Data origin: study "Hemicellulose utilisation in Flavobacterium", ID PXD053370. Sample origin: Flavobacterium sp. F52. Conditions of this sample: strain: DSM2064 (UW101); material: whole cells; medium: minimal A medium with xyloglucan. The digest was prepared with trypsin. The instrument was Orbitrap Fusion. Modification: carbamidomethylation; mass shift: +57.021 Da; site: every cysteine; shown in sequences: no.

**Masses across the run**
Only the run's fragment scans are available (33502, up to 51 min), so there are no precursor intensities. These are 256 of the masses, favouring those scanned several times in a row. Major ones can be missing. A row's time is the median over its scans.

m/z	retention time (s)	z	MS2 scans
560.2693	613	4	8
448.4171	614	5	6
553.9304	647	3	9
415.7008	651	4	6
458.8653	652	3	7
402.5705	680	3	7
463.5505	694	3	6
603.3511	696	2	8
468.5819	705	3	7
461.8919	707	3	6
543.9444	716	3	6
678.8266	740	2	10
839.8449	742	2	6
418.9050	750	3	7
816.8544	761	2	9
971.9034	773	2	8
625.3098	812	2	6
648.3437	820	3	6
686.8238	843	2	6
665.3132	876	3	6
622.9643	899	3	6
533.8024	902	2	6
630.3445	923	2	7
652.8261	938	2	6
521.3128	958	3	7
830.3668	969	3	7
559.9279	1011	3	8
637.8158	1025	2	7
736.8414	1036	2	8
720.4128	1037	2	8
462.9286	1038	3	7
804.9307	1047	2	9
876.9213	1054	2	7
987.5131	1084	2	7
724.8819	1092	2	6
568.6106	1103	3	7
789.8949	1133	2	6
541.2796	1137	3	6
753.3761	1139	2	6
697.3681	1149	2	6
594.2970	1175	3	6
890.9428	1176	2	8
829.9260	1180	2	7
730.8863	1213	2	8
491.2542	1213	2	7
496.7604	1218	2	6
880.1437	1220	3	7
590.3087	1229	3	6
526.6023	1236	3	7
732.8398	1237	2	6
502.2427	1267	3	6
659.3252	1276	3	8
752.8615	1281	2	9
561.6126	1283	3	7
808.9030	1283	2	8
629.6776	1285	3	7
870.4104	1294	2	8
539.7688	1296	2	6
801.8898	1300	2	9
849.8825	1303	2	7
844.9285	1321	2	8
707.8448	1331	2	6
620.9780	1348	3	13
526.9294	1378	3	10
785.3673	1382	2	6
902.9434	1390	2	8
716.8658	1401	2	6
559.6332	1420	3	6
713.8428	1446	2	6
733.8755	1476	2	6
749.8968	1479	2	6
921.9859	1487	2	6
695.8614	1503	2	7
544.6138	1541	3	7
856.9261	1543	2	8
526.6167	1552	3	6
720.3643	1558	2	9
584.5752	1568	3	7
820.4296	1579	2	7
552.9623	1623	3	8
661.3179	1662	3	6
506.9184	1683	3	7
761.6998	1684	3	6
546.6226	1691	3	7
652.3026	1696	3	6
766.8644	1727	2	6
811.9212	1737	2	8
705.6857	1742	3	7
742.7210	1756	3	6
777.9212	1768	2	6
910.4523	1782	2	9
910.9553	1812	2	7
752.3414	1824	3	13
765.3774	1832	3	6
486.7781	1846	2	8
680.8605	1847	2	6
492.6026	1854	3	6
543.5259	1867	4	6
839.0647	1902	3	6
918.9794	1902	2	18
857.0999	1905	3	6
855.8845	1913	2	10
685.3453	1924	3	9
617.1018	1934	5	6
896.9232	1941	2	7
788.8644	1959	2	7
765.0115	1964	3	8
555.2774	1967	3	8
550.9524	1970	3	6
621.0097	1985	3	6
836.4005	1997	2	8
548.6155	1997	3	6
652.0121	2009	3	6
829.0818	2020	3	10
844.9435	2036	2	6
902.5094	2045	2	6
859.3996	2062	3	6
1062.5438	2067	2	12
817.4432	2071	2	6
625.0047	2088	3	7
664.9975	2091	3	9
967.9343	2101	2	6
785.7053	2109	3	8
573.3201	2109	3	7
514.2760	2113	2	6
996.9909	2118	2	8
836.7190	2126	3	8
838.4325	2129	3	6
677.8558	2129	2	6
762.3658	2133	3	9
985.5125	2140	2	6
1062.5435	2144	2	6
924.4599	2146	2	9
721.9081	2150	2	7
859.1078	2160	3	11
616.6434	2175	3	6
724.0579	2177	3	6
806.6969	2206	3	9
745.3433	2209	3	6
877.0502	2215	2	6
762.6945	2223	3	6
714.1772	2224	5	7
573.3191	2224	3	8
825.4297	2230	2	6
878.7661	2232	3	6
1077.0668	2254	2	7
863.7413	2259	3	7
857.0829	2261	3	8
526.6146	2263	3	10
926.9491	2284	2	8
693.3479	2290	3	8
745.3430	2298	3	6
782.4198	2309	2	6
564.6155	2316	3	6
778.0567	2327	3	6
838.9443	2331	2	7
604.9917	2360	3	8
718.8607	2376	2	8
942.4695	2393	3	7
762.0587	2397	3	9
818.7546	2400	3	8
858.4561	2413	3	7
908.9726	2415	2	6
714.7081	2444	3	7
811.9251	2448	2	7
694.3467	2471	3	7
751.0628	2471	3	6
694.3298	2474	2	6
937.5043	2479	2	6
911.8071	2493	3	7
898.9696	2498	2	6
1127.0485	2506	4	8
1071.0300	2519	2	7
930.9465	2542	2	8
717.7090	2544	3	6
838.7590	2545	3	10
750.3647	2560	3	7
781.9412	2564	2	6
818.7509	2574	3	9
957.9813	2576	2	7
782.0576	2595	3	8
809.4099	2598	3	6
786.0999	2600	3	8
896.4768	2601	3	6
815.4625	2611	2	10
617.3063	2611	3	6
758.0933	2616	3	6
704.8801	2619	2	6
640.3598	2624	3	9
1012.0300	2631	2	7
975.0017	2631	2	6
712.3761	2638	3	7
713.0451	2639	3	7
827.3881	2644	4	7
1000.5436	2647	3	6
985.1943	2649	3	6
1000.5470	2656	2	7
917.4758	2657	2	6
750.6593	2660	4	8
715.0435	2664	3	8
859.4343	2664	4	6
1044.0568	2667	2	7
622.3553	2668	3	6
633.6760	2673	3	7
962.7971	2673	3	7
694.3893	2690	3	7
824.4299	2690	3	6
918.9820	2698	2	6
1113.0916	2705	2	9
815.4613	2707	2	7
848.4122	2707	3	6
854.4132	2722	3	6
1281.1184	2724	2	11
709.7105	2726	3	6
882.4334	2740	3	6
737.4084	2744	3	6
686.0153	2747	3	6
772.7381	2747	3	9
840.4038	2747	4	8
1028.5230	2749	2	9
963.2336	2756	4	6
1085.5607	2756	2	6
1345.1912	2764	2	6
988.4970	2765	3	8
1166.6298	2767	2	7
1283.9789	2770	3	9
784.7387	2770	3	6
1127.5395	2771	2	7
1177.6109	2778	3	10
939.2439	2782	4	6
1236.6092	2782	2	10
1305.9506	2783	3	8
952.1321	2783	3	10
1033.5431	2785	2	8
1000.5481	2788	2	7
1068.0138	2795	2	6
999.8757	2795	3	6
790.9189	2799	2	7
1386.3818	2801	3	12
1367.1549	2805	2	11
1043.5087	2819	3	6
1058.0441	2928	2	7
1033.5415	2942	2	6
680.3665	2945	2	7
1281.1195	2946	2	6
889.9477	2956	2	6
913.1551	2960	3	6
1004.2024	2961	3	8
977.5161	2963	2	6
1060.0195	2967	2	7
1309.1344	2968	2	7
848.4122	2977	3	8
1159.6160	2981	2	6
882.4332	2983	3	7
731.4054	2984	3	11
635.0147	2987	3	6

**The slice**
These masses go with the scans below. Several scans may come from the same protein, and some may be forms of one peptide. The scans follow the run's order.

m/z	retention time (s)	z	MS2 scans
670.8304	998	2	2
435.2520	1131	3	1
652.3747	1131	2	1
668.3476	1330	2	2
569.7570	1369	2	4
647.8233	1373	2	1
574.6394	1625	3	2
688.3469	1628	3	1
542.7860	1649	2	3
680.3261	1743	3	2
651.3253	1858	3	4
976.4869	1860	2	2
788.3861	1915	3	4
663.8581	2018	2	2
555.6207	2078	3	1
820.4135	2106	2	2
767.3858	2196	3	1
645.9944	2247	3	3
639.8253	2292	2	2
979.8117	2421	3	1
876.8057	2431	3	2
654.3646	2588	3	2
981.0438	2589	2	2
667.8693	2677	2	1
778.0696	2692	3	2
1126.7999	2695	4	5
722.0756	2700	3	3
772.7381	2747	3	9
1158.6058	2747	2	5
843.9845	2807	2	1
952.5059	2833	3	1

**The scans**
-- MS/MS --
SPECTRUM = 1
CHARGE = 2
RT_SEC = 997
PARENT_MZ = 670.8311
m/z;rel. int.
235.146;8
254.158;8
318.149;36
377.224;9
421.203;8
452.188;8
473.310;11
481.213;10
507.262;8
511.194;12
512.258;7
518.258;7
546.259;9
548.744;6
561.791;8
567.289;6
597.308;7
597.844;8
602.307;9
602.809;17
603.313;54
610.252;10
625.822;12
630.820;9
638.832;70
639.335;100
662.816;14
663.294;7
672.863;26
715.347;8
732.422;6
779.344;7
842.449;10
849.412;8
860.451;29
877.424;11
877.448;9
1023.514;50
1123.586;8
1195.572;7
Match: M[+15.9949]AVYEKPEMVK
Conf.: confident
Not ruled out: -
Source protein: Protein involved in polysaccharide export, contains SLBB domain of the beta-grasp fold (SAMN02927916_3614, A0ABY0M359, Flavobacterium anhuiense)
Peaks accounted for: 318.149 = b3; 377.224 = y3; 421.203 = int(YEK); 481.213 = b4; 512.258 = y8²⁺; 518.258 = int(YEKP); 561.791 = y9²⁺; 597.308 = y10²⁺; 603.313 = y5; 610.252 = b5; 638.832 = prec-CH4SO²⁺; 639.335 = prec-CH4SO²⁺ isotope; 842.449 = y7-H2O; 860.451 = y7; 1023.514 = y8

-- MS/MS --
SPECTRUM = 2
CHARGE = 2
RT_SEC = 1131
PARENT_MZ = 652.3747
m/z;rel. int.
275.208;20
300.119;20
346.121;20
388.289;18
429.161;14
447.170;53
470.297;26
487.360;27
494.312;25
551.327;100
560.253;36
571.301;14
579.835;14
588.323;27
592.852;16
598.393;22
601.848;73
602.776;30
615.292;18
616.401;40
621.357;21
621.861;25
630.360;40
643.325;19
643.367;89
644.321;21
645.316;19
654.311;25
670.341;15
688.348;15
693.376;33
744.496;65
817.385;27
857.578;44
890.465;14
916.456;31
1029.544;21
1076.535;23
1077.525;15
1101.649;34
Match: TTDELKEVLKK
Conf.: confident
Not ruled out: -
Peaks accounted for: 275.208 = y2; 300.119 = b3-H2O; 346.121 = int(TDE); 388.289 = y3; 429.161 = b4-H2O; 447.170 = b4; 470.297 = int(LKEV); 487.360 = y4; 551.327 = y9²⁺; 560.253 = b5; 592.852 = y10-H2O²⁺; 598.393 = y5-H2O; 601.848 = y10²⁺; 616.401 = y5; 643.367 = prec-H2O²⁺; 670.341 = b6-H2O; 688.348 = b6; 744.496 = y6; 817.385 = b7; 857.578 = y7; 916.456 = b8; 1029.544 = b9; 1101.649 = y9

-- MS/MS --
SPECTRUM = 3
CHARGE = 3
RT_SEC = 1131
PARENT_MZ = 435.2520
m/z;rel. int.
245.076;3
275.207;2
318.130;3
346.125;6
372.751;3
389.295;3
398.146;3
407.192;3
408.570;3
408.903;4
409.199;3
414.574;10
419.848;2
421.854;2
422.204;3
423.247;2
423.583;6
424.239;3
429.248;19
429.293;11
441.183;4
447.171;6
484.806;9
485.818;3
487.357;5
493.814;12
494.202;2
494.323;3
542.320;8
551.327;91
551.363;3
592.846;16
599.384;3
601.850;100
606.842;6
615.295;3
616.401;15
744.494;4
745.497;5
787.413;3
Same neutral mass as scan 2, in a different charge state and at about the same time. The peaks in common include that scan's b4, y2, y4, y5, y6, y9²⁺ and y10²⁺.
Match: TTDELKEVLKK
Conf.: confident
Not ruled out: -
Peaks accounted for: 245.076 = int(DE); 275.207 = y2; 318.130 = b3; 346.125 = int(TDE); 372.751 = y6²⁺; 409.199 = b7²⁺; 429.248 = prec-H2O³⁺; 429.293 = y7²⁺; 447.171 = b4; 484.806 = y8-H2O²⁺; 487.357 = y4; 493.814 = y8²⁺; 542.320 = y9-H2O²⁺; 551.327 = y9²⁺; 592.846 = y10-H2O²⁺; 601.850 = y10²⁺; 616.401 = y5; 744.494 = y6

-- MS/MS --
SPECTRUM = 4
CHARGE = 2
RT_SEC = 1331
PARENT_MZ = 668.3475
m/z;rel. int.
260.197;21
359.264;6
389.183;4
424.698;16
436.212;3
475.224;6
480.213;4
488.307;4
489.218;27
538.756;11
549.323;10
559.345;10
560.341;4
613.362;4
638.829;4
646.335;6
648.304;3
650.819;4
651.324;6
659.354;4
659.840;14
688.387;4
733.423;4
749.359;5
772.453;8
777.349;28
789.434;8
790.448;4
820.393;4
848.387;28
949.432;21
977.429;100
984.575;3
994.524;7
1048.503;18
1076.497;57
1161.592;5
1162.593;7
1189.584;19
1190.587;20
Match: GREGFTEAEVLK
Conf.: confident
Not ruled out: -
Peaks accounted for: 260.197 = y2; 359.264 = y3; 389.183 = b7²⁺; 424.698 = b8²⁺; 480.213 = b9-H2O²⁺; 488.307 = y4; 489.218 = b9²⁺; 538.756 = b10²⁺; 559.345 = y5; 648.304 = b6; 659.840 = prec-NH3²⁺; 688.387 = y6; 749.359 = a7; 777.349 = b7; 789.434 = y7; 820.393 = a8; 848.387 = b8; 949.432 = a9; 977.429 = b9; 1048.503 = a10; 1076.497 = b10; 1161.592 = a11; 1162.593 = a11 isotope; 1189.584 = b11; 1190.587 = b11 isotope

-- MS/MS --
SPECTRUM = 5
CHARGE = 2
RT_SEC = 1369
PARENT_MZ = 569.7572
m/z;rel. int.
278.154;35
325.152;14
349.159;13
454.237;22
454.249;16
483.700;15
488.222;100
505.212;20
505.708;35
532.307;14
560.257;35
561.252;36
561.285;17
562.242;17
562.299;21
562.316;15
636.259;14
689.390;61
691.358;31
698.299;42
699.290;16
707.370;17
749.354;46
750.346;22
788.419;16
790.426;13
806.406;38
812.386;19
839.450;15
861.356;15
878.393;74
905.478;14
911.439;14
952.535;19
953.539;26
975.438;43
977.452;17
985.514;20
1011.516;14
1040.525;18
Match: YPELENDMK
Conf.: confident
Not ruled out: -
Source protein: Exonuclease (NU08_0090, A0A444W4G6, Flavobacterium anhuiense)
Peaks accounted for: 278.154 = y2; 488.222 = y8²⁺; 636.259 = y5; 698.299 = int(PELEND); 749.354 = y6; 861.356 = b7; 878.393 = y7; 975.438 = y8

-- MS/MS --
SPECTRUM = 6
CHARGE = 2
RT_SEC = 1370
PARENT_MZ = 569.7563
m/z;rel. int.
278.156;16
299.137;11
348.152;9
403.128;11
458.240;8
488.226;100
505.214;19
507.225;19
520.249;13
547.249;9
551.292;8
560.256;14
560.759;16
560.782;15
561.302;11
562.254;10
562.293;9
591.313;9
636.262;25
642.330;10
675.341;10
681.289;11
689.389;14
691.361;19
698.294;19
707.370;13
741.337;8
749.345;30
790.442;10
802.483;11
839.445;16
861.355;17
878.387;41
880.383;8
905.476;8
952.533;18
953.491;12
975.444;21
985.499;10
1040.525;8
The same precursor as scan 5 and at about the same time. Shared peaks include scan 5's b7, y2, y5, y6, y7, y8 and y8²⁺.
Match: YPELENDMK
Conf.: confident
Not ruled out: -
Source protein: Exonuclease (NU08_0090, A0A444W4G6, Flavobacterium anhuiense)
Peaks accounted for: 278.156 = y2; 488.226 = y8²⁺; 507.225 = y4; 560.759 = prec-H2O²⁺; 636.262 = y5; 698.294 = int(PELEND); 749.345 = y6; 861.355 = b7; 878.387 = y7; 975.444 = y8

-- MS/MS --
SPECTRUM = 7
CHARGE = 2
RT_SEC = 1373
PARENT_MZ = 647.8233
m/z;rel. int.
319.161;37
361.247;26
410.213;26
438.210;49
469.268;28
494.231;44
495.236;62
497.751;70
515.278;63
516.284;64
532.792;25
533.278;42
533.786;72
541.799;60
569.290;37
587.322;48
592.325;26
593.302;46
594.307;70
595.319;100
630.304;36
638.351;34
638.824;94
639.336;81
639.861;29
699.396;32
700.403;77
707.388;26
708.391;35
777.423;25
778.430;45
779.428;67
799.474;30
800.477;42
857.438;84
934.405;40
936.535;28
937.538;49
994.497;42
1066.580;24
Match: M[+15.9949]PDLNAFTIEK
Conf.: tentative
Not ruled out: -
Source protein: Large ribosomal subunit protein uL11 (rplK, A0AAC9GGT5, Flavobacterium anhuiense), if the peptide is right
Peaks accounted for: 638.824 = prec-H2O²⁺; 708.391 = y6

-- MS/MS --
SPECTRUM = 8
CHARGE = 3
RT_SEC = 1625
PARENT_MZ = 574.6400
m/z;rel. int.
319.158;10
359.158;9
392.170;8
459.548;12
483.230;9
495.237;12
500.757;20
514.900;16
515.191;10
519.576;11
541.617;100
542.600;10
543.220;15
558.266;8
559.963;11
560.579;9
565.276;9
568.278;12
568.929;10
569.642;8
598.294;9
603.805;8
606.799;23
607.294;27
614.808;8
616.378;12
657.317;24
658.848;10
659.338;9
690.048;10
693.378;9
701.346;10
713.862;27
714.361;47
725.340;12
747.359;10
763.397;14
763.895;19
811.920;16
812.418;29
Match: VPVITPDFKDYKDGK
Conf.: confident
Not ruled out: -
Source protein: UPF0246 protein BB050_02662 (BB050_02662, A0AAC9D3F4, Flavobacterium anhuiense)
Peaks accounted for: 319.158 = y3; 500.757 = y8²⁺; 541.617 = y14³⁺; 558.266 = y9²⁺; 598.294 = y10-NH3²⁺; 606.799 = y10²⁺; 657.317 = y11²⁺; 693.378 = b12-H2O²⁺; 713.862 = y12²⁺; 725.340 = y6; 763.397 = y13²⁺; 763.895 = y13²⁺ isotope; 811.920 = y14²⁺; 812.418 = y14²⁺ isotope

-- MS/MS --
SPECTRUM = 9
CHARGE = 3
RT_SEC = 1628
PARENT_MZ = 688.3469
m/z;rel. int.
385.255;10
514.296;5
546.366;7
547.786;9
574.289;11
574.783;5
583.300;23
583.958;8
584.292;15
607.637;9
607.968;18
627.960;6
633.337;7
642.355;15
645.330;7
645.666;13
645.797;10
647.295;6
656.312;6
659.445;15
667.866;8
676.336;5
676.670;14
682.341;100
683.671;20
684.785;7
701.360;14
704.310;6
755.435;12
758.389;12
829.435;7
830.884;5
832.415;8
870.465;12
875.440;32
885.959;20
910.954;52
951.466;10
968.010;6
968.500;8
Match: ELASFNHVASHDLQEPLR
Conf.: confident
Not ruled out: -
Source protein: histidine kinase (cph1_1, A0AAC9CXA0, Flavobacterium anhuiense)
Peaks accounted for: 385.255 = y3; 514.296 = y4; 547.786 = y9²⁺; 574.289 = y10-H2O²⁺; 574.783 = y10-NH3²⁺; 583.300 = y10²⁺; 583.958 = y15³⁺; 584.292 = y15³⁺ isotope; 607.637 = y16³⁺; 607.968 = y16³⁺ isotope; 642.355 = y5; 645.330 = y17³⁺; 645.666 = y17³⁺ isotope; 645.797 = b12-H2O²⁺; 682.341 = prec-H2O³⁺; 701.360 = y12²⁺; 755.435 = y6; 758.389 = y13²⁺; 830.884 = b15-H2O²⁺; 870.465 = y7; 875.440 = y15²⁺; 910.954 = y16²⁺; 951.466 = b9-H2O

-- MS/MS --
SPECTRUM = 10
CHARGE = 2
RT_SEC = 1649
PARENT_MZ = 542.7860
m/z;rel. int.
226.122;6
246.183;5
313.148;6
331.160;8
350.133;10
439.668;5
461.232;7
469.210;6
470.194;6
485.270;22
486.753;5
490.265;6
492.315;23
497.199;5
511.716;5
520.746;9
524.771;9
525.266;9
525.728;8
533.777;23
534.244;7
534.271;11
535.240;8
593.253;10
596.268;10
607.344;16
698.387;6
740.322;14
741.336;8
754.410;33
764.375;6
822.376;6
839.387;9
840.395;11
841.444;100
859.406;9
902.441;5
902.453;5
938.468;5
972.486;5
Match: DKSFDFVVK
Conf.: confident
Not ruled out: -
Source protein: Large ribosomal subunit protein uL11 (rplK, A0AAC9GGT5, Flavobacterium anhuiense)
Peaks accounted for: 226.122 = b2-H2O; 246.183 = y2; 313.148 = b3-H2O; 331.160 = b3; 350.133 = int(SFD); 485.270 = y8²⁺; 492.315 = y4; 497.199 = int(SFDF); 533.777 = prec-H2O²⁺; 534.271 = prec-NH3²⁺; 593.253 = b5; 607.344 = y5; 740.322 = b6; 754.410 = y6; 822.376 = b7-NH3; 839.387 = b7; 841.444 = y7; 938.468 = b8

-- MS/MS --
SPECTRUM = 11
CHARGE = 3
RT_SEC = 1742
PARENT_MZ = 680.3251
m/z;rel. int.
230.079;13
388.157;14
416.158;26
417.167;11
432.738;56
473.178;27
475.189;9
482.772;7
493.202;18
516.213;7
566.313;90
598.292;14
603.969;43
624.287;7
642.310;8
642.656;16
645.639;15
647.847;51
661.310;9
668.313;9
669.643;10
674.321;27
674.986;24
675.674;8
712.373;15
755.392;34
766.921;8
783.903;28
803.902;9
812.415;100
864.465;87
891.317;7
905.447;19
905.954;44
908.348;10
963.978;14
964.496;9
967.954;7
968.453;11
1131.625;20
Match: NDWGGSQYPAVPGHEIVGR
Conf.: fairly confident
Not ruled out: -
Peaks accounted for: 230.079 = b2; 388.157 = a3; 416.158 = b3; 432.738 = y8²⁺; 473.178 = b4; 566.313 = y11²⁺; 603.969 = y17³⁺; 642.310 = y18³⁺; 647.847 = y12²⁺; 674.321 = prec-H2O³⁺; 755.392 = y14²⁺; 783.903 = y15²⁺; 803.902 = y16-NH3²⁺; 812.415 = y16²⁺; 864.465 = y8; 891.317 = b8-NH3; 905.447 = y17²⁺; 908.348 = b8; 1131.625 = y11

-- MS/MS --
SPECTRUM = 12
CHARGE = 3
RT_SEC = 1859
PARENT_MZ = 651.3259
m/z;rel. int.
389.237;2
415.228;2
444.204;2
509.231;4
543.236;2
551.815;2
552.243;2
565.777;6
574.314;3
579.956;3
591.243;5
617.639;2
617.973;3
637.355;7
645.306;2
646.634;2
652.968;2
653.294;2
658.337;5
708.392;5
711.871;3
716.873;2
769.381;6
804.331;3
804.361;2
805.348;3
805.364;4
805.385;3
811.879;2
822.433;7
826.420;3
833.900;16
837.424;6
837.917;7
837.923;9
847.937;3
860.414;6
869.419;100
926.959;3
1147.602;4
Match: TIAEDKM[+15.9949]PDLNAFTIEK
Conf.: confident
Not ruled out: -
Source protein: Large ribosomal subunit protein uL11 (rplK, A0AAC9GGT5, Flavobacterium anhuiense)
Peaks accounted for: 389.237 = y3; 509.231 = b9²⁺; 565.777 = b10²⁺; 574.314 = y10²⁺; 637.355 = y5; 658.337 = b6; 708.392 = y6; 711.871 = y12²⁺; 769.381 = y13²⁺; 805.385 = b7; 822.433 = y7; 833.900 = y14²⁺; 837.424 = y15-CH4SO²⁺; 837.923 = y15-CH4SO²⁺ isotope; 860.414 = y15-H2O²⁺; 869.419 = y15²⁺; 1147.602 = y10

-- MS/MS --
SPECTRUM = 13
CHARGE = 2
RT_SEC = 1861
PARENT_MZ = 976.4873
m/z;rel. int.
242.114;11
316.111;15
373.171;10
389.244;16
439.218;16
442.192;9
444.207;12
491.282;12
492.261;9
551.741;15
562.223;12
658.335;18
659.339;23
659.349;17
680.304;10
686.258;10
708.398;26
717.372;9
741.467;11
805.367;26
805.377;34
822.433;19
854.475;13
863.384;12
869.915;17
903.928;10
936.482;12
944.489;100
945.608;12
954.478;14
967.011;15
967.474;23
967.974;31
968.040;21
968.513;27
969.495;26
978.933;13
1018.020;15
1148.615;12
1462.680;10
The same neutral mass as scan 12, at another charge and at about the same time. Recurring here: scan 12's b6, b7, y3, y6 and y7.
Match: TIAEDKM[+15.9949]PDLNAFTIEK
Conf.: fairly confident
Not ruled out: -
Source protein: Large ribosomal subunit protein uL11 (rplK, A0AAC9GGT5, Flavobacterium anhuiense)
Peaks accounted for: 316.111 = int(AED); 373.171 = int(EDK); 389.244 = y3; 444.207 = int(AEDK); 658.335 = b6; 708.398 = y6; 805.377 = b7; 822.433 = y7; 944.489 = prec-CH4SO²⁺; 967.474 = prec-H2O²⁺; 967.974 = prec-NH3²⁺; 1462.680 = b13

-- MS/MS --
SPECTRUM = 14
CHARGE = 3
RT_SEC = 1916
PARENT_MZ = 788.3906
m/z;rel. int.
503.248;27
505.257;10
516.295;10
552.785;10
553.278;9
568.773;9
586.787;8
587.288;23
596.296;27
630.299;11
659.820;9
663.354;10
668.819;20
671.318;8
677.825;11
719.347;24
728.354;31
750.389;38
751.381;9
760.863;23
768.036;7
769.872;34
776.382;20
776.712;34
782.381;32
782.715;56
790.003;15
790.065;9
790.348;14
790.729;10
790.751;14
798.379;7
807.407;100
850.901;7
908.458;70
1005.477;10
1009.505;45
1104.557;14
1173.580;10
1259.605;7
Match: KPFETTATEVSYTTGSFNLNR
Conf.: fairly confident
Not ruled out: -
Peaks accounted for: 503.248 = b9²⁺; 505.257 = y9²⁺; 516.295 = y4; 552.785 = b10²⁺; 586.787 = y10²⁺; 587.288 = b11-H2O²⁺; 596.296 = b11²⁺; 630.299 = y11²⁺; 663.354 = y5; 668.819 = b12-H2O²⁺; 671.318 = y12-NH3²⁺; 677.825 = b12²⁺; 719.347 = b13-H2O²⁺; 728.354 = b13²⁺; 750.389 = y6; 769.872 = b14-H2O²⁺; 782.381 = prec-H2O³⁺; 782.715 = prec-NH3³⁺; 798.379 = b15-H2O²⁺; 807.407 = y7; 850.901 = b16²⁺; 908.458 = y8; 1005.477 = b9; 1009.505 = y9; 1104.557 = b10; 1173.580 = b11-H2O; 1259.605 = y11

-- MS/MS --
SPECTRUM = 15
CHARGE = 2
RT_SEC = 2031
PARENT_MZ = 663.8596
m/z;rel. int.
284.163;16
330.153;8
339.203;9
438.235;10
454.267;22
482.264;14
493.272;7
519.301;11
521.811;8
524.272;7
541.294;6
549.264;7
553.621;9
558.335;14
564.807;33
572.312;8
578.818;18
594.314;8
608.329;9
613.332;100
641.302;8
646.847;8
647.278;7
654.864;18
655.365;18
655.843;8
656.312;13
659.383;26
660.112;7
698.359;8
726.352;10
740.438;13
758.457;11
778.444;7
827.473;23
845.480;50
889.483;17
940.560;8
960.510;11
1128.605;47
Match: TPPAAVQLMEAAK
Conf.: fairly confident
Not ruled out: -
Source protein: Large ribosomal subunit protein uL11 (rplK, A0AAC9GGT5, Flavobacterium anhuiense)
Peaks accounted for: 339.203 = int(PAAV); 438.235 = b5; 549.264 = y5; 564.807 = y11²⁺; 613.332 = y12²⁺; 778.444 = b8; 889.483 = y8; 960.510 = y9; 1128.605 = y11

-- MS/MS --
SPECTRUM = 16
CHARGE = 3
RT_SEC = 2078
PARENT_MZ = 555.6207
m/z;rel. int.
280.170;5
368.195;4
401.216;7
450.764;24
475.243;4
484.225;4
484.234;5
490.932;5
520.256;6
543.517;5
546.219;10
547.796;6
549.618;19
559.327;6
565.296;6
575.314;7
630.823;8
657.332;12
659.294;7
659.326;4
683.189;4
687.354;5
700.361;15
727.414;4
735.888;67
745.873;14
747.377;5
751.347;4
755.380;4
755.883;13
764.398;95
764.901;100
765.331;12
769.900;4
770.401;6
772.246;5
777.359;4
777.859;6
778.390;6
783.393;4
Match: HGPIMNDLLDRLDR
Conf.: confident
Not ruled out: -
Peaks accounted for: 280.170 = y4²⁺; 450.764 = y7²⁺; 549.618 = prec-H2O³⁺; 559.327 = y4; 565.296 = y9²⁺; 630.823 = y10²⁺; 657.332 = y5-NH3; 687.354 = y11²⁺; 735.888 = y12²⁺; 745.873 = b13²⁺; 755.883 = y13-NH3²⁺; 764.398 = y13²⁺; 764.901 = y13²⁺ isotope; 765.331 = b7; 770.401 = y6-NH3

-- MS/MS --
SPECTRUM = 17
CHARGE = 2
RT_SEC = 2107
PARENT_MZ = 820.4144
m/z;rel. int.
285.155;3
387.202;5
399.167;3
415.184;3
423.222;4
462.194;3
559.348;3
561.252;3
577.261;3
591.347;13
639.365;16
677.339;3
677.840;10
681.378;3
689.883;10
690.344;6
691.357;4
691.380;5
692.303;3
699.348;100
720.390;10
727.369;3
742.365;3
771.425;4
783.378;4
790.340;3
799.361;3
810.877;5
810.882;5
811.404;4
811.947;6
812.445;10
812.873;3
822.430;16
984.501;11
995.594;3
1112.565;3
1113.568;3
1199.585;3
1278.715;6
Match: ELPTSQYTEPSFLK
Conf.: fairly confident
Not ruled out: -
Source protein: UPF0246 protein BB050_02662 (BB050_02662, A0AAC9D3F4, Flavobacterium anhuiense)
Peaks accounted for: 415.184 = int(TEPS); 423.222 = b4-H2O; 577.261 = int(PTSQY); 591.347 = y5; 690.344 = y12-H2O²⁺; 699.348 = y12²⁺; 720.390 = y6; 811.404 = prec-H2O²⁺; 984.501 = y8; 1112.565 = y9; 1113.568 = y9 isotope; 1199.585 = y10

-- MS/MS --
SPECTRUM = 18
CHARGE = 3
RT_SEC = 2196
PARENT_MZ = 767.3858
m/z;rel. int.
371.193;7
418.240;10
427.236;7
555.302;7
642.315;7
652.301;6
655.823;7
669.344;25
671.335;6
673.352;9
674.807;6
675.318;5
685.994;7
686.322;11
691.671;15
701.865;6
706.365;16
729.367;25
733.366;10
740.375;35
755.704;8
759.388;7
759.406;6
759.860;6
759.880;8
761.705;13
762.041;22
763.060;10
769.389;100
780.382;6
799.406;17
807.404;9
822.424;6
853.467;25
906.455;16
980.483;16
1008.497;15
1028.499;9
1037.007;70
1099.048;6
Match: NLGGFDVWKDDTVLANHSGVR
Conf.: confident
Not ruled out: -
Peaks accounted for: 418.240 = y4; 427.236 = y8²⁺; 555.302 = y5; 642.315 = y12²⁺; 669.344 = y6; 674.807 = b12²⁺; 686.322 = b7-NH3; 691.671 = y19³⁺; 706.365 = y13²⁺; 729.367 = y20³⁺; 740.375 = y7; 761.705 = prec-NH3³⁺; 762.041 = prec-NH3³⁺ isotope; 799.406 = y14²⁺; 807.404 = b15-H2O²⁺; 853.467 = y8; 906.455 = y16²⁺; 1008.497 = y18²⁺; 1028.499 = y19-NH3²⁺; 1037.007 = y19²⁺

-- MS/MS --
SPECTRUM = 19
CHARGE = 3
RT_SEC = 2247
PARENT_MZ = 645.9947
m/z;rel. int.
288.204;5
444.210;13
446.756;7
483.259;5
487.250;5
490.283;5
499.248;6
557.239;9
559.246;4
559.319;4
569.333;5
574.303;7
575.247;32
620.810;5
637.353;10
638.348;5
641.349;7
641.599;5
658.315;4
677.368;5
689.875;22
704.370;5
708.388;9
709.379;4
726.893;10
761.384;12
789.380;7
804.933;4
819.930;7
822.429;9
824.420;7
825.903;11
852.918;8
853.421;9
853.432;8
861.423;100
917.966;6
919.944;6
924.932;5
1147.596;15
Compared with scan 12, the neutral mass is about 15.99 Da lighter. The peaks in common include scan 12's y5, y6, y7, y10 and y10²⁺. Moved by the same mass, divided by the ion's charge: scan 12's b7 to 789.380, y13²⁺ to 761.384, y14²⁺ to 825.903, y15²⁺ to 861.423.
Match: TIAEDKMPDLNAFTIEK
Conf.: confident
Not ruled out: -
Source protein: Large ribosomal subunit protein uL11 (rplK, A0AAC9GGT5, Flavobacterium anhuiense)
Peaks accounted for: 444.210 = int(AEDK); 490.283 = y4; 574.303 = y10²⁺; 637.353 = y5; 658.315 = int(PDLNAF); 708.388 = y6; 761.384 = y13²⁺; 789.380 = b7; 822.429 = y7; 825.903 = y14²⁺; 852.918 = y15-NH3²⁺; 853.421 = y15-NH3²⁺ isotope; 861.423 = y15²⁺; 917.966 = y16²⁺; 1147.596 = y10

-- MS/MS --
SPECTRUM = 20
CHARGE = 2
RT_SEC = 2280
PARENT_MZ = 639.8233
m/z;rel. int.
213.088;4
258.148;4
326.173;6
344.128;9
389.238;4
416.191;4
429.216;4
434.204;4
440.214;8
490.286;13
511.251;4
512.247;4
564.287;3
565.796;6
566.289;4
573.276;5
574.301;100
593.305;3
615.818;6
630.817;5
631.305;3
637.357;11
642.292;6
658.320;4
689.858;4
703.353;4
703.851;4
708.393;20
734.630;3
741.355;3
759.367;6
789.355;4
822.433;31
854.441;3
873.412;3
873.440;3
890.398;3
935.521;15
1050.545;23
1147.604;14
Against scan 19, this peptide measures about 657.33 Da lighter. Recurring here: scan 19's y4, y5, y6, y7, y10 and y10²⁺.
Match: MPDLNAFTIEK
Conf.: confident
Not ruled out: -
Source protein: Large ribosomal subunit protein uL11 (rplK, A0AAC9GGT5, Flavobacterium anhuiense)
Peaks accounted for: 213.088 = int(PD); 258.148 = y2-H2O; 326.173 = int(PDL); 344.128 = b3; 389.238 = y3; 434.204 = int(NAFT); 440.214 = int(PDLN); 490.286 = y4; 511.251 = int(PDLNA); 565.796 = y10-NH3²⁺; 574.301 = y10²⁺; 630.817 = prec-H2O²⁺; 631.305 = prec-NH3²⁺; 637.357 = y5; 642.292 = b6; 658.320 = int(PDLNAF); 708.393 = y6; 789.355 = b7; 822.433 = y7; 890.398 = b8; 935.521 = y8; 1050.545 = y9; 1147.604 = y10

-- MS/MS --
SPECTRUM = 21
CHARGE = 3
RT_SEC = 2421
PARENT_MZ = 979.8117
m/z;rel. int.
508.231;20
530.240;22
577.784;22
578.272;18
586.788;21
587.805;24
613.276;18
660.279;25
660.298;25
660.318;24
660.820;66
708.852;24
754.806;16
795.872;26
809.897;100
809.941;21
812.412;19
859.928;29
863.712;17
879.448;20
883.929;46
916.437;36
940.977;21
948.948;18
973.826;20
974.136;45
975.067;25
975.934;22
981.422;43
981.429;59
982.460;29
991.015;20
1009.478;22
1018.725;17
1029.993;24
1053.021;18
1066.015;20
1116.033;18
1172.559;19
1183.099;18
Match: DKNHYSNVTLFPGDEIEVAVYNEGVK
Conf.: tentative
Not ruled out: -
Source protein: a variant or close relative of Protein involved in polysaccharide export, contains SLBB domain of the beta-grasp fold (SAMN02927916_3614, A0ABY0M359, Flavobacterium anhuiense), if the peptide is right
Peaks accounted for: 530.240 = b9²⁺; 577.784 = b10-H2O²⁺; 578.272 = b10-NH3²⁺; 586.788 = b10²⁺; 660.318 = b11²⁺; 708.852 = b12²⁺; 809.897 = y15²⁺; 879.448 = y8; 973.826 = prec-H2O³⁺; 974.136 = prec-NH3³⁺; 1029.993 = b18²⁺; 1172.559 = b10

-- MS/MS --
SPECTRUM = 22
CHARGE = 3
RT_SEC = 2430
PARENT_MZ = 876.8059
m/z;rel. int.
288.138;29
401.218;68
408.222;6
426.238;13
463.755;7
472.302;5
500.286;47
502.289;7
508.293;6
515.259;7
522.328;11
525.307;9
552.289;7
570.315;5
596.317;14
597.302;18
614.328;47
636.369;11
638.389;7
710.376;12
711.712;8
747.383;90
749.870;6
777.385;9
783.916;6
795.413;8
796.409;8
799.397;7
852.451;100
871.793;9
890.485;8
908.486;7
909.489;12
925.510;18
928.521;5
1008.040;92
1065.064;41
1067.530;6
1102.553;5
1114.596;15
Match: TWLVNPTIPIPPQTTAVHGITDEK
Conf.: fairly confident
Not ruled out: -
Source protein: Exonuclease (NU08_0090, A0A444W4G6, Flavobacterium anhuiense)
Peaks accounted for: 288.138 = b2; 401.218 = b3; 500.286 = b4; 522.328 = int(PTIPI); 596.317 = b5-H2O; 597.302 = b5-NH3; 614.328 = b5; 747.383 = y14²⁺; 799.397 = y7; 852.451 = y16²⁺; 908.486 = b8-NH3; 925.510 = b8; 1008.040 = y19²⁺; 1065.064 = y20²⁺; 1114.596 = y21²⁺

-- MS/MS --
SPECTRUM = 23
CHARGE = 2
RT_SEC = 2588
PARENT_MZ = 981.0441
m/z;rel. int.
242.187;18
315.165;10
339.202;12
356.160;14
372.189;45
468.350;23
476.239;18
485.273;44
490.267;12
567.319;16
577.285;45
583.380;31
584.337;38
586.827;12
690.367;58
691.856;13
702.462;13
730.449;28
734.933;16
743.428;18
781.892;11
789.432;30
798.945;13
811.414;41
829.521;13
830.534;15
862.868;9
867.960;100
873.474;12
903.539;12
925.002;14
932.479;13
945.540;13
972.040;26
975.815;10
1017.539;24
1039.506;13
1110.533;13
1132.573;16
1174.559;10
Match: IIIKDFVDDIVLTEEAK
Conf.: confident
Not ruled out: -
Peaks accounted for: 242.187 = int(IK); 468.350 = b4; 476.239 = y4; 490.267 = int(KDFV); 577.285 = y5; 583.380 = b5; 586.827 = b10²⁺; 690.367 = y6; 730.449 = b6; 743.428 = b13²⁺; 789.432 = y7; 798.945 = b14-H2O²⁺; 811.414 = y14²⁺; 829.521 = b7; 867.960 = y15²⁺; 972.040 = prec-H2O²⁺; 1017.539 = y9; 1132.573 = y10

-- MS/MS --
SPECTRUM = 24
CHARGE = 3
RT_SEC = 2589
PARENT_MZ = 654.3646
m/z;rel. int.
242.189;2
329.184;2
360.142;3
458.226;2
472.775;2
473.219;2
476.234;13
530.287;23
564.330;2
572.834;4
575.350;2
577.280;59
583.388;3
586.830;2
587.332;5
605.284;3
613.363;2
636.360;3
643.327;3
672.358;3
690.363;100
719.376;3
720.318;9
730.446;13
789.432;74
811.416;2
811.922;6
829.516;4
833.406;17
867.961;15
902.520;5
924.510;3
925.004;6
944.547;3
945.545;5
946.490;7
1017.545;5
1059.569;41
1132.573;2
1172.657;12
Same neutral mass as scan 23, at another charge and at about the same time. Recurring here: that scan's y4, y5, y6, y7, y9, y10, y14²⁺ and y15²⁺.
Match: IIIKDFVDDIVLTEEAK
Conf.: confident
Not ruled out: -
Peaks accounted for: 329.184 = y3-H2O; 360.142 = int(TEE); 458.226 = y4-H2O; 472.775 = b8²⁺; 473.219 = int(LTEE); 476.234 = y4; 530.287 = b9²⁺; 577.280 = y5; 583.388 = b5; 586.830 = b10²⁺; 636.360 = b11²⁺; 672.358 = y6-H2O; 690.363 = y6; 730.446 = b6; 789.432 = y7; 811.416 = y14²⁺; 829.516 = b7; 867.961 = y15²⁺; 902.520 = y8; 924.510 = y16²⁺; 925.004 = y16²⁺ isotope; 944.547 = b8; 1017.545 = y9; 1059.569 = b9; 1132.573 = y10; 1172.657 = b10

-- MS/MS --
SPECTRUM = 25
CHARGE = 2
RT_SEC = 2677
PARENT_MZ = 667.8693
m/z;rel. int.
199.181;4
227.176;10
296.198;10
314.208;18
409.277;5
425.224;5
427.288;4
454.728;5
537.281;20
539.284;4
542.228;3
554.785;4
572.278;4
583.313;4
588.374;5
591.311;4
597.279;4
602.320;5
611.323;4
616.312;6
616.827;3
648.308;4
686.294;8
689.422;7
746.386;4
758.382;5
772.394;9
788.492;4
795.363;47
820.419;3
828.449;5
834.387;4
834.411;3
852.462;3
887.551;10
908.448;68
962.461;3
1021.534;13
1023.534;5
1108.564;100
Match: LISLLEEWGFK
Conf.: confident
Not ruled out: -
Peaks accounted for: 199.181 = a2; 227.176 = b2; 296.198 = b3-H2O; 314.208 = b3; 409.277 = b4-H2O; 427.288 = b4; 454.728 = y7²⁺; 537.281 = y4; 554.785 = y9²⁺; 602.320 = y10-H2O²⁺; 611.323 = y10²⁺; 648.308 = y5-H2O; 795.363 = y6; 908.448 = y7; 1021.534 = y8; 1108.564 = y9

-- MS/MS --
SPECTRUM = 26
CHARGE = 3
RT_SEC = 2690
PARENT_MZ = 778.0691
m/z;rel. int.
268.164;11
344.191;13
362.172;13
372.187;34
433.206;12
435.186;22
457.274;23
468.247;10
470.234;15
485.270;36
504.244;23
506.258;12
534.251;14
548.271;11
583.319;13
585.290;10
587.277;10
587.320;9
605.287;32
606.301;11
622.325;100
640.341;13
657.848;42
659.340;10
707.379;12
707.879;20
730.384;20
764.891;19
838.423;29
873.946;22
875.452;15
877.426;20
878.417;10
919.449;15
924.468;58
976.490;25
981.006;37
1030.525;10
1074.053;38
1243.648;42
Match: SVGQITAFDVAPAVVM[+15.9949]FLGEHK
Conf.: confident
Not ruled out: -
Peaks accounted for: 268.164 = int(VAP); 344.191 = a4; 362.172 = int(FDV); 372.187 = b4; 433.206 = int(AFDV); 435.186 = int(TAFD); 457.274 = a5; 468.247 = b5-NH3; 470.234 = y4; 485.270 = b5; 583.319 = y5; 622.325 = y11²⁺; 657.848 = y12²⁺; 707.379 = y13²⁺; 707.879 = y13²⁺ isotope; 730.384 = y6; 764.891 = y14²⁺; 838.423 = y15²⁺; 873.946 = y16²⁺; 877.426 = y7; 919.449 = b9; 924.468 = y17²⁺; 976.490 = y8; 981.006 = y18²⁺; 1243.648 = y11

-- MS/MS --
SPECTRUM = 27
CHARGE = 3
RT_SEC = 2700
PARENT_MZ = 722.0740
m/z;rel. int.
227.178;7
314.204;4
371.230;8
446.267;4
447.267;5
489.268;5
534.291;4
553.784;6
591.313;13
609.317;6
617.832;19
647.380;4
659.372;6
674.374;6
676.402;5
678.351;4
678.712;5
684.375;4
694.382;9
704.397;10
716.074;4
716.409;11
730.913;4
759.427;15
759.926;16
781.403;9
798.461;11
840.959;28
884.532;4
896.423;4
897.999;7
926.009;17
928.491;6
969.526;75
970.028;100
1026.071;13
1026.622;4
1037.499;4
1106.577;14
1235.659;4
Match: ILSGLYGLLKPLDLMQAYR
Conf.: confident
Not ruled out: -
Source protein: UPF0246 protein BB050_02662 (BB050_02662, A0AAC9D3F4, Flavobacterium anhuiense)
Peaks accounted for: 227.178 = b2; 314.204 = b3; 371.230 = b4; 553.784 = y9²⁺; 609.317 = y10-NH3²⁺; 617.832 = y10²⁺; 647.380 = b6; 674.374 = y11²⁺; 676.402 = a7; 704.397 = b7; 716.074 = prec-H2O³⁺; 716.409 = prec-NH3³⁺; 730.913 = y12²⁺; 759.427 = y13²⁺; 759.926 = y13²⁺ isotope; 781.403 = y6; 840.959 = y14²⁺; 896.423 = y7; 926.009 = y16²⁺; 969.526 = y17²⁺; 970.028 = y17²⁺ isotope; 1026.071 = y18²⁺; 1106.577 = y9

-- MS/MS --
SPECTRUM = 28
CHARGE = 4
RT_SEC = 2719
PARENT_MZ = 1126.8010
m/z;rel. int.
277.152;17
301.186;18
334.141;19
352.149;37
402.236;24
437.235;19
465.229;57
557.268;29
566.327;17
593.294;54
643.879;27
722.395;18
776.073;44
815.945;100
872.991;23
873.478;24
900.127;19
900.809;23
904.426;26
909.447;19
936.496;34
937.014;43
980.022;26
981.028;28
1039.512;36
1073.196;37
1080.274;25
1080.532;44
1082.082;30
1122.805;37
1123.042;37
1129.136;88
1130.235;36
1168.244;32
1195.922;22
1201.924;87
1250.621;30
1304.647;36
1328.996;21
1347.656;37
Match: not identified

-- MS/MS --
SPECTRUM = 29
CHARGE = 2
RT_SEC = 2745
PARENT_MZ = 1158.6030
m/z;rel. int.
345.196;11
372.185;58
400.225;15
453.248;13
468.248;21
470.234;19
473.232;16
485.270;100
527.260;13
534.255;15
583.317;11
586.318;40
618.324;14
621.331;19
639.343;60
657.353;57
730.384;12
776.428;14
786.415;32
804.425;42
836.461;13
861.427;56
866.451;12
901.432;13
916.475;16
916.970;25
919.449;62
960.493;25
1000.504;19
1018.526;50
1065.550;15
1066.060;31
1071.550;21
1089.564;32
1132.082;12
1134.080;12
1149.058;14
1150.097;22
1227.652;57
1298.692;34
Against scan 26, the neutral mass is about 15.99 Da lighter. Shared peaks include that scan's b4, b5, b9, y4, y5 and y6. Moved by the same mass, divided by the ion's charge: scan 26's y7 to 861.427, y8 to 960.493, y11 to 1227.652, y17²⁺ to 916.475.
Match: SVGQITAFDVAPAVVMFLGEHK
Conf.: confident
Not ruled out: -
Peaks accounted for: 372.185 = b4; 468.248 = b5-NH3; 470.234 = y4; 485.270 = b5; 583.317 = y5; 586.318 = b6; 639.343 = b7-H2O; 657.353 = b7; 730.384 = y6; 776.428 = a8; 786.415 = b8-H2O; 804.425 = b8; 861.427 = y7; 901.432 = b9-H2O; 916.475 = y17²⁺; 916.970 = y17²⁺ isotope; 919.449 = b9; 960.493 = y8; 1000.504 = b10-H2O; 1018.526 = b10; 1065.550 = y20²⁺; 1066.060 = y20²⁺ isotope; 1071.550 = b11-H2O; 1089.564 = b11; 1150.097 = prec-NH3²⁺; 1227.652 = y11; 1298.692 = y12

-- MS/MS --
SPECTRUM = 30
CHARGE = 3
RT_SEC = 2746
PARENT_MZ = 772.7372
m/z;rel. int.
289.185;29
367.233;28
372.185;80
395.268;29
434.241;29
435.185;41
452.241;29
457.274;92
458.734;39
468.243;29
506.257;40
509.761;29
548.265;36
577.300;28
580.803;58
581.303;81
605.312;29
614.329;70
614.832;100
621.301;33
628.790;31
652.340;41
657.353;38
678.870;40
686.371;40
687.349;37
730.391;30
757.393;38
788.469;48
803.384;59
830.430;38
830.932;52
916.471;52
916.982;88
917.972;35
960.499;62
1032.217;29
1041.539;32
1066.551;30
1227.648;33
The same neutral mass as scan 29, in a different charge state and at about the same time. The peaks in common include scan 29's b4, b7, y6, y8, y11 and y17²⁺.
Match: SVGQITAFDVAPAVVMFLGEHK
Conf.: fairly confident
Not ruled out: -
Peaks accounted for: 367.233 = int(PAVV); 372.185 = b4; 435.185 = int(TAFD); 468.243 = b5-NH3; 614.329 = y11²⁺; 614.832 = y11²⁺ isotope; 657.353 = b7; 730.391 = y6; 830.430 = y15²⁺; 830.932 = y15²⁺ isotope; 916.471 = y17²⁺; 960.499 = y8; 1041.539 = y9-H2O; 1227.648 = y11

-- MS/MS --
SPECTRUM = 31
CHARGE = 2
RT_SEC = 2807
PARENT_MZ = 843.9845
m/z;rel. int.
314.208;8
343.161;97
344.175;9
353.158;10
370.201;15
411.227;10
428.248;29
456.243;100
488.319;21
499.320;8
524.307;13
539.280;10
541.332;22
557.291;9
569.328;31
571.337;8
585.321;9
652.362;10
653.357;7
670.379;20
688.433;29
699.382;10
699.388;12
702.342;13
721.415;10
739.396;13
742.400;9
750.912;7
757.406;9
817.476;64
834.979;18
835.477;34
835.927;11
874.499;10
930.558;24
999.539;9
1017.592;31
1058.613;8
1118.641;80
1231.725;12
Match: LNDLLTSLESLSLLR
Conf.: confident
Not ruled out: -
Peaks accounted for: 314.208 = int(LSL); 343.161 = b3; 428.248 = a4; 456.243 = b4; 488.319 = y4; 541.332 = a5; 569.328 = b5; 652.362 = b6-H2O; 653.357 = b6-NH3; 670.379 = b6; 688.433 = y6; 721.415 = y13-H2O²⁺; 739.396 = b7-H2O; 757.406 = b7; 817.476 = y7; 834.979 = prec-H2O²⁺; 835.477 = prec-NH3²⁺; 930.558 = y8; 999.539 = b9; 1017.592 = y9; 1118.641 = y10; 1231.725 = y11

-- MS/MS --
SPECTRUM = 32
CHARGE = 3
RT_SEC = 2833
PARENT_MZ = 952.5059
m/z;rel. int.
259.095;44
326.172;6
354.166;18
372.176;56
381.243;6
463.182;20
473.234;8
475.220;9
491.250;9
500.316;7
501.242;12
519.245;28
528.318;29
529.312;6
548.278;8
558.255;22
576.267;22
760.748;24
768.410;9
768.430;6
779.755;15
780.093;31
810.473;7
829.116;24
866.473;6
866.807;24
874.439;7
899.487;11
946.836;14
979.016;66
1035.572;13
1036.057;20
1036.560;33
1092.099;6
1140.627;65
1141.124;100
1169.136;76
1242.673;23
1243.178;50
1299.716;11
Match: EEIFGPILPILTYETEAEIHNVISK
Conf.: fairly confident
Not ruled out: -
Peaks accounted for: 259.095 = b2; 354.166 = b3-H2O; 372.176 = b3; 491.250 = a4; 519.245 = b4; 558.255 = b5-H2O; 576.267 = b5; 866.473 = y23³⁺; 899.487 = b8; 946.836 = prec-NH3³⁺; 979.016 = y17²⁺; 1092.099 = y19²⁺; 1140.627 = y20²⁺; 1141.124 = y20²⁺ isotope; 1169.136 = y21²⁺; 1242.673 = y22²⁺; 1243.178 = y22²⁺ isotope

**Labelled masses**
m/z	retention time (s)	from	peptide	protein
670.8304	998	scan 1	M[+15.9949]AVYEKPEMVK	Protein involved in polysaccharide export, contains SLBB domain of the beta-grasp fold (A0ABY0M359)
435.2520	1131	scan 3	TTDELKEVLKK	-
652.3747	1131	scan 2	TTDELKEVLKK	-
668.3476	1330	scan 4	GREGFTEAEVLK	-
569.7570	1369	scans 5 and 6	YPELENDMK	Exonuclease (A0A444W4G6)
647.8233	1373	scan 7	M[+15.9949]PDLNAFTIEK (uncertain)	rplK, if the peptide is right
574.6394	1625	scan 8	VPVITPDFKDYKDGK	UPF0246 protein BB050_02662 (A0AAC9D3F4)
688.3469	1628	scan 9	ELASFNHVASHDLQEPLR	histidine kinase (A0AAC9CXA0)
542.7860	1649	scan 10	DKSFDFVVK	rplK
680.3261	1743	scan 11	NDWGGSQYPAVPGHEIVGR	-
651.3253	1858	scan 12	TIAEDKM[+15.9949]PDLNAFTIEK	rplK
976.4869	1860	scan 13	TIAEDKM[+15.9949]PDLNAFTIEK	rplK
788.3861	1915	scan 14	KPFETTATEVSYTTGSFNLNR	-
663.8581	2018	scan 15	TPPAAVQLMEAAK	rplK
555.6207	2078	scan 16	HGPIMNDLLDRLDR	-
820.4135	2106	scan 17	ELPTSQYTEPSFLK	UPF0246 protein BB050_02662 (A0AAC9D3F4)
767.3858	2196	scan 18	NLGGFDVWKDDTVLANHSGVR	-
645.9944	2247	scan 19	TIAEDKMPDLNAFTIEK	rplK
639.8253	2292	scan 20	MPDLNAFTIEK	rplK
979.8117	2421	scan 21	DKNHYSNVTLFPGDEIEVAVYNEGVK (uncertain)	a variant or close relative of Protein involved in polysaccharide export, contains SLBB domain of the beta-grasp fold (A0ABY0M359), if the peptide is right
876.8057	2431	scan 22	TWLVNPTIPIPPQTTAVHGITDEK	Exonuclease (A0A444W4G6)
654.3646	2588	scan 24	IIIKDFVDDIVLTEEAK	-
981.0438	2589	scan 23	IIIKDFVDDIVLTEEAK	-
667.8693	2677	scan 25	LISLLEEWGFK	-
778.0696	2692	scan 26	SVGQITAFDVAPAVVM[+15.9949]FLGEHK	-
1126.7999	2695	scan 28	no label	-
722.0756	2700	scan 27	ILSGLYGLLKPLDLMQAYR	UPF0246 protein BB050_02662 (A0AAC9D3F4)
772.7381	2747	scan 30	SVGQITAFDVAPAVVMFLGEHK	-
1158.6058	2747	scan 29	SVGQITAFDVAPAVVMFLGEHK	-
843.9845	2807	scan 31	LNDLLTSLESLSLLR	-
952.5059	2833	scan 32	EEIFGPILPILTYETEAEIHNVISK	-

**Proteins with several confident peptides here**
- Scans 5, 6 and 22: 2 peptides of Exonuclease (NU08_0090, A0A444W4G6, Flavobacterium anhuiense). These scans cover residues 44-67 and 172-180 of its 256 residues.
- Scans 8, 17 and 27: 3 peptides of UPF0246 protein BB050_02662 (BB050_02662, A0AAC9D3F4, Flavobacterium anhuiense). These scans cover residues 16-29, 110-128 and 184-198 of its 252 residues.
- Scans 10, 12, 13, 15, 19 and 20: 4 peptides of Large ribosomal subunit protein uL11 (rplK, A0AAC9GGT5, Flavobacterium anhuiense). These scans cover residues 63-84 and 107-123 of its 145 residues. Scan 7 may belong here too.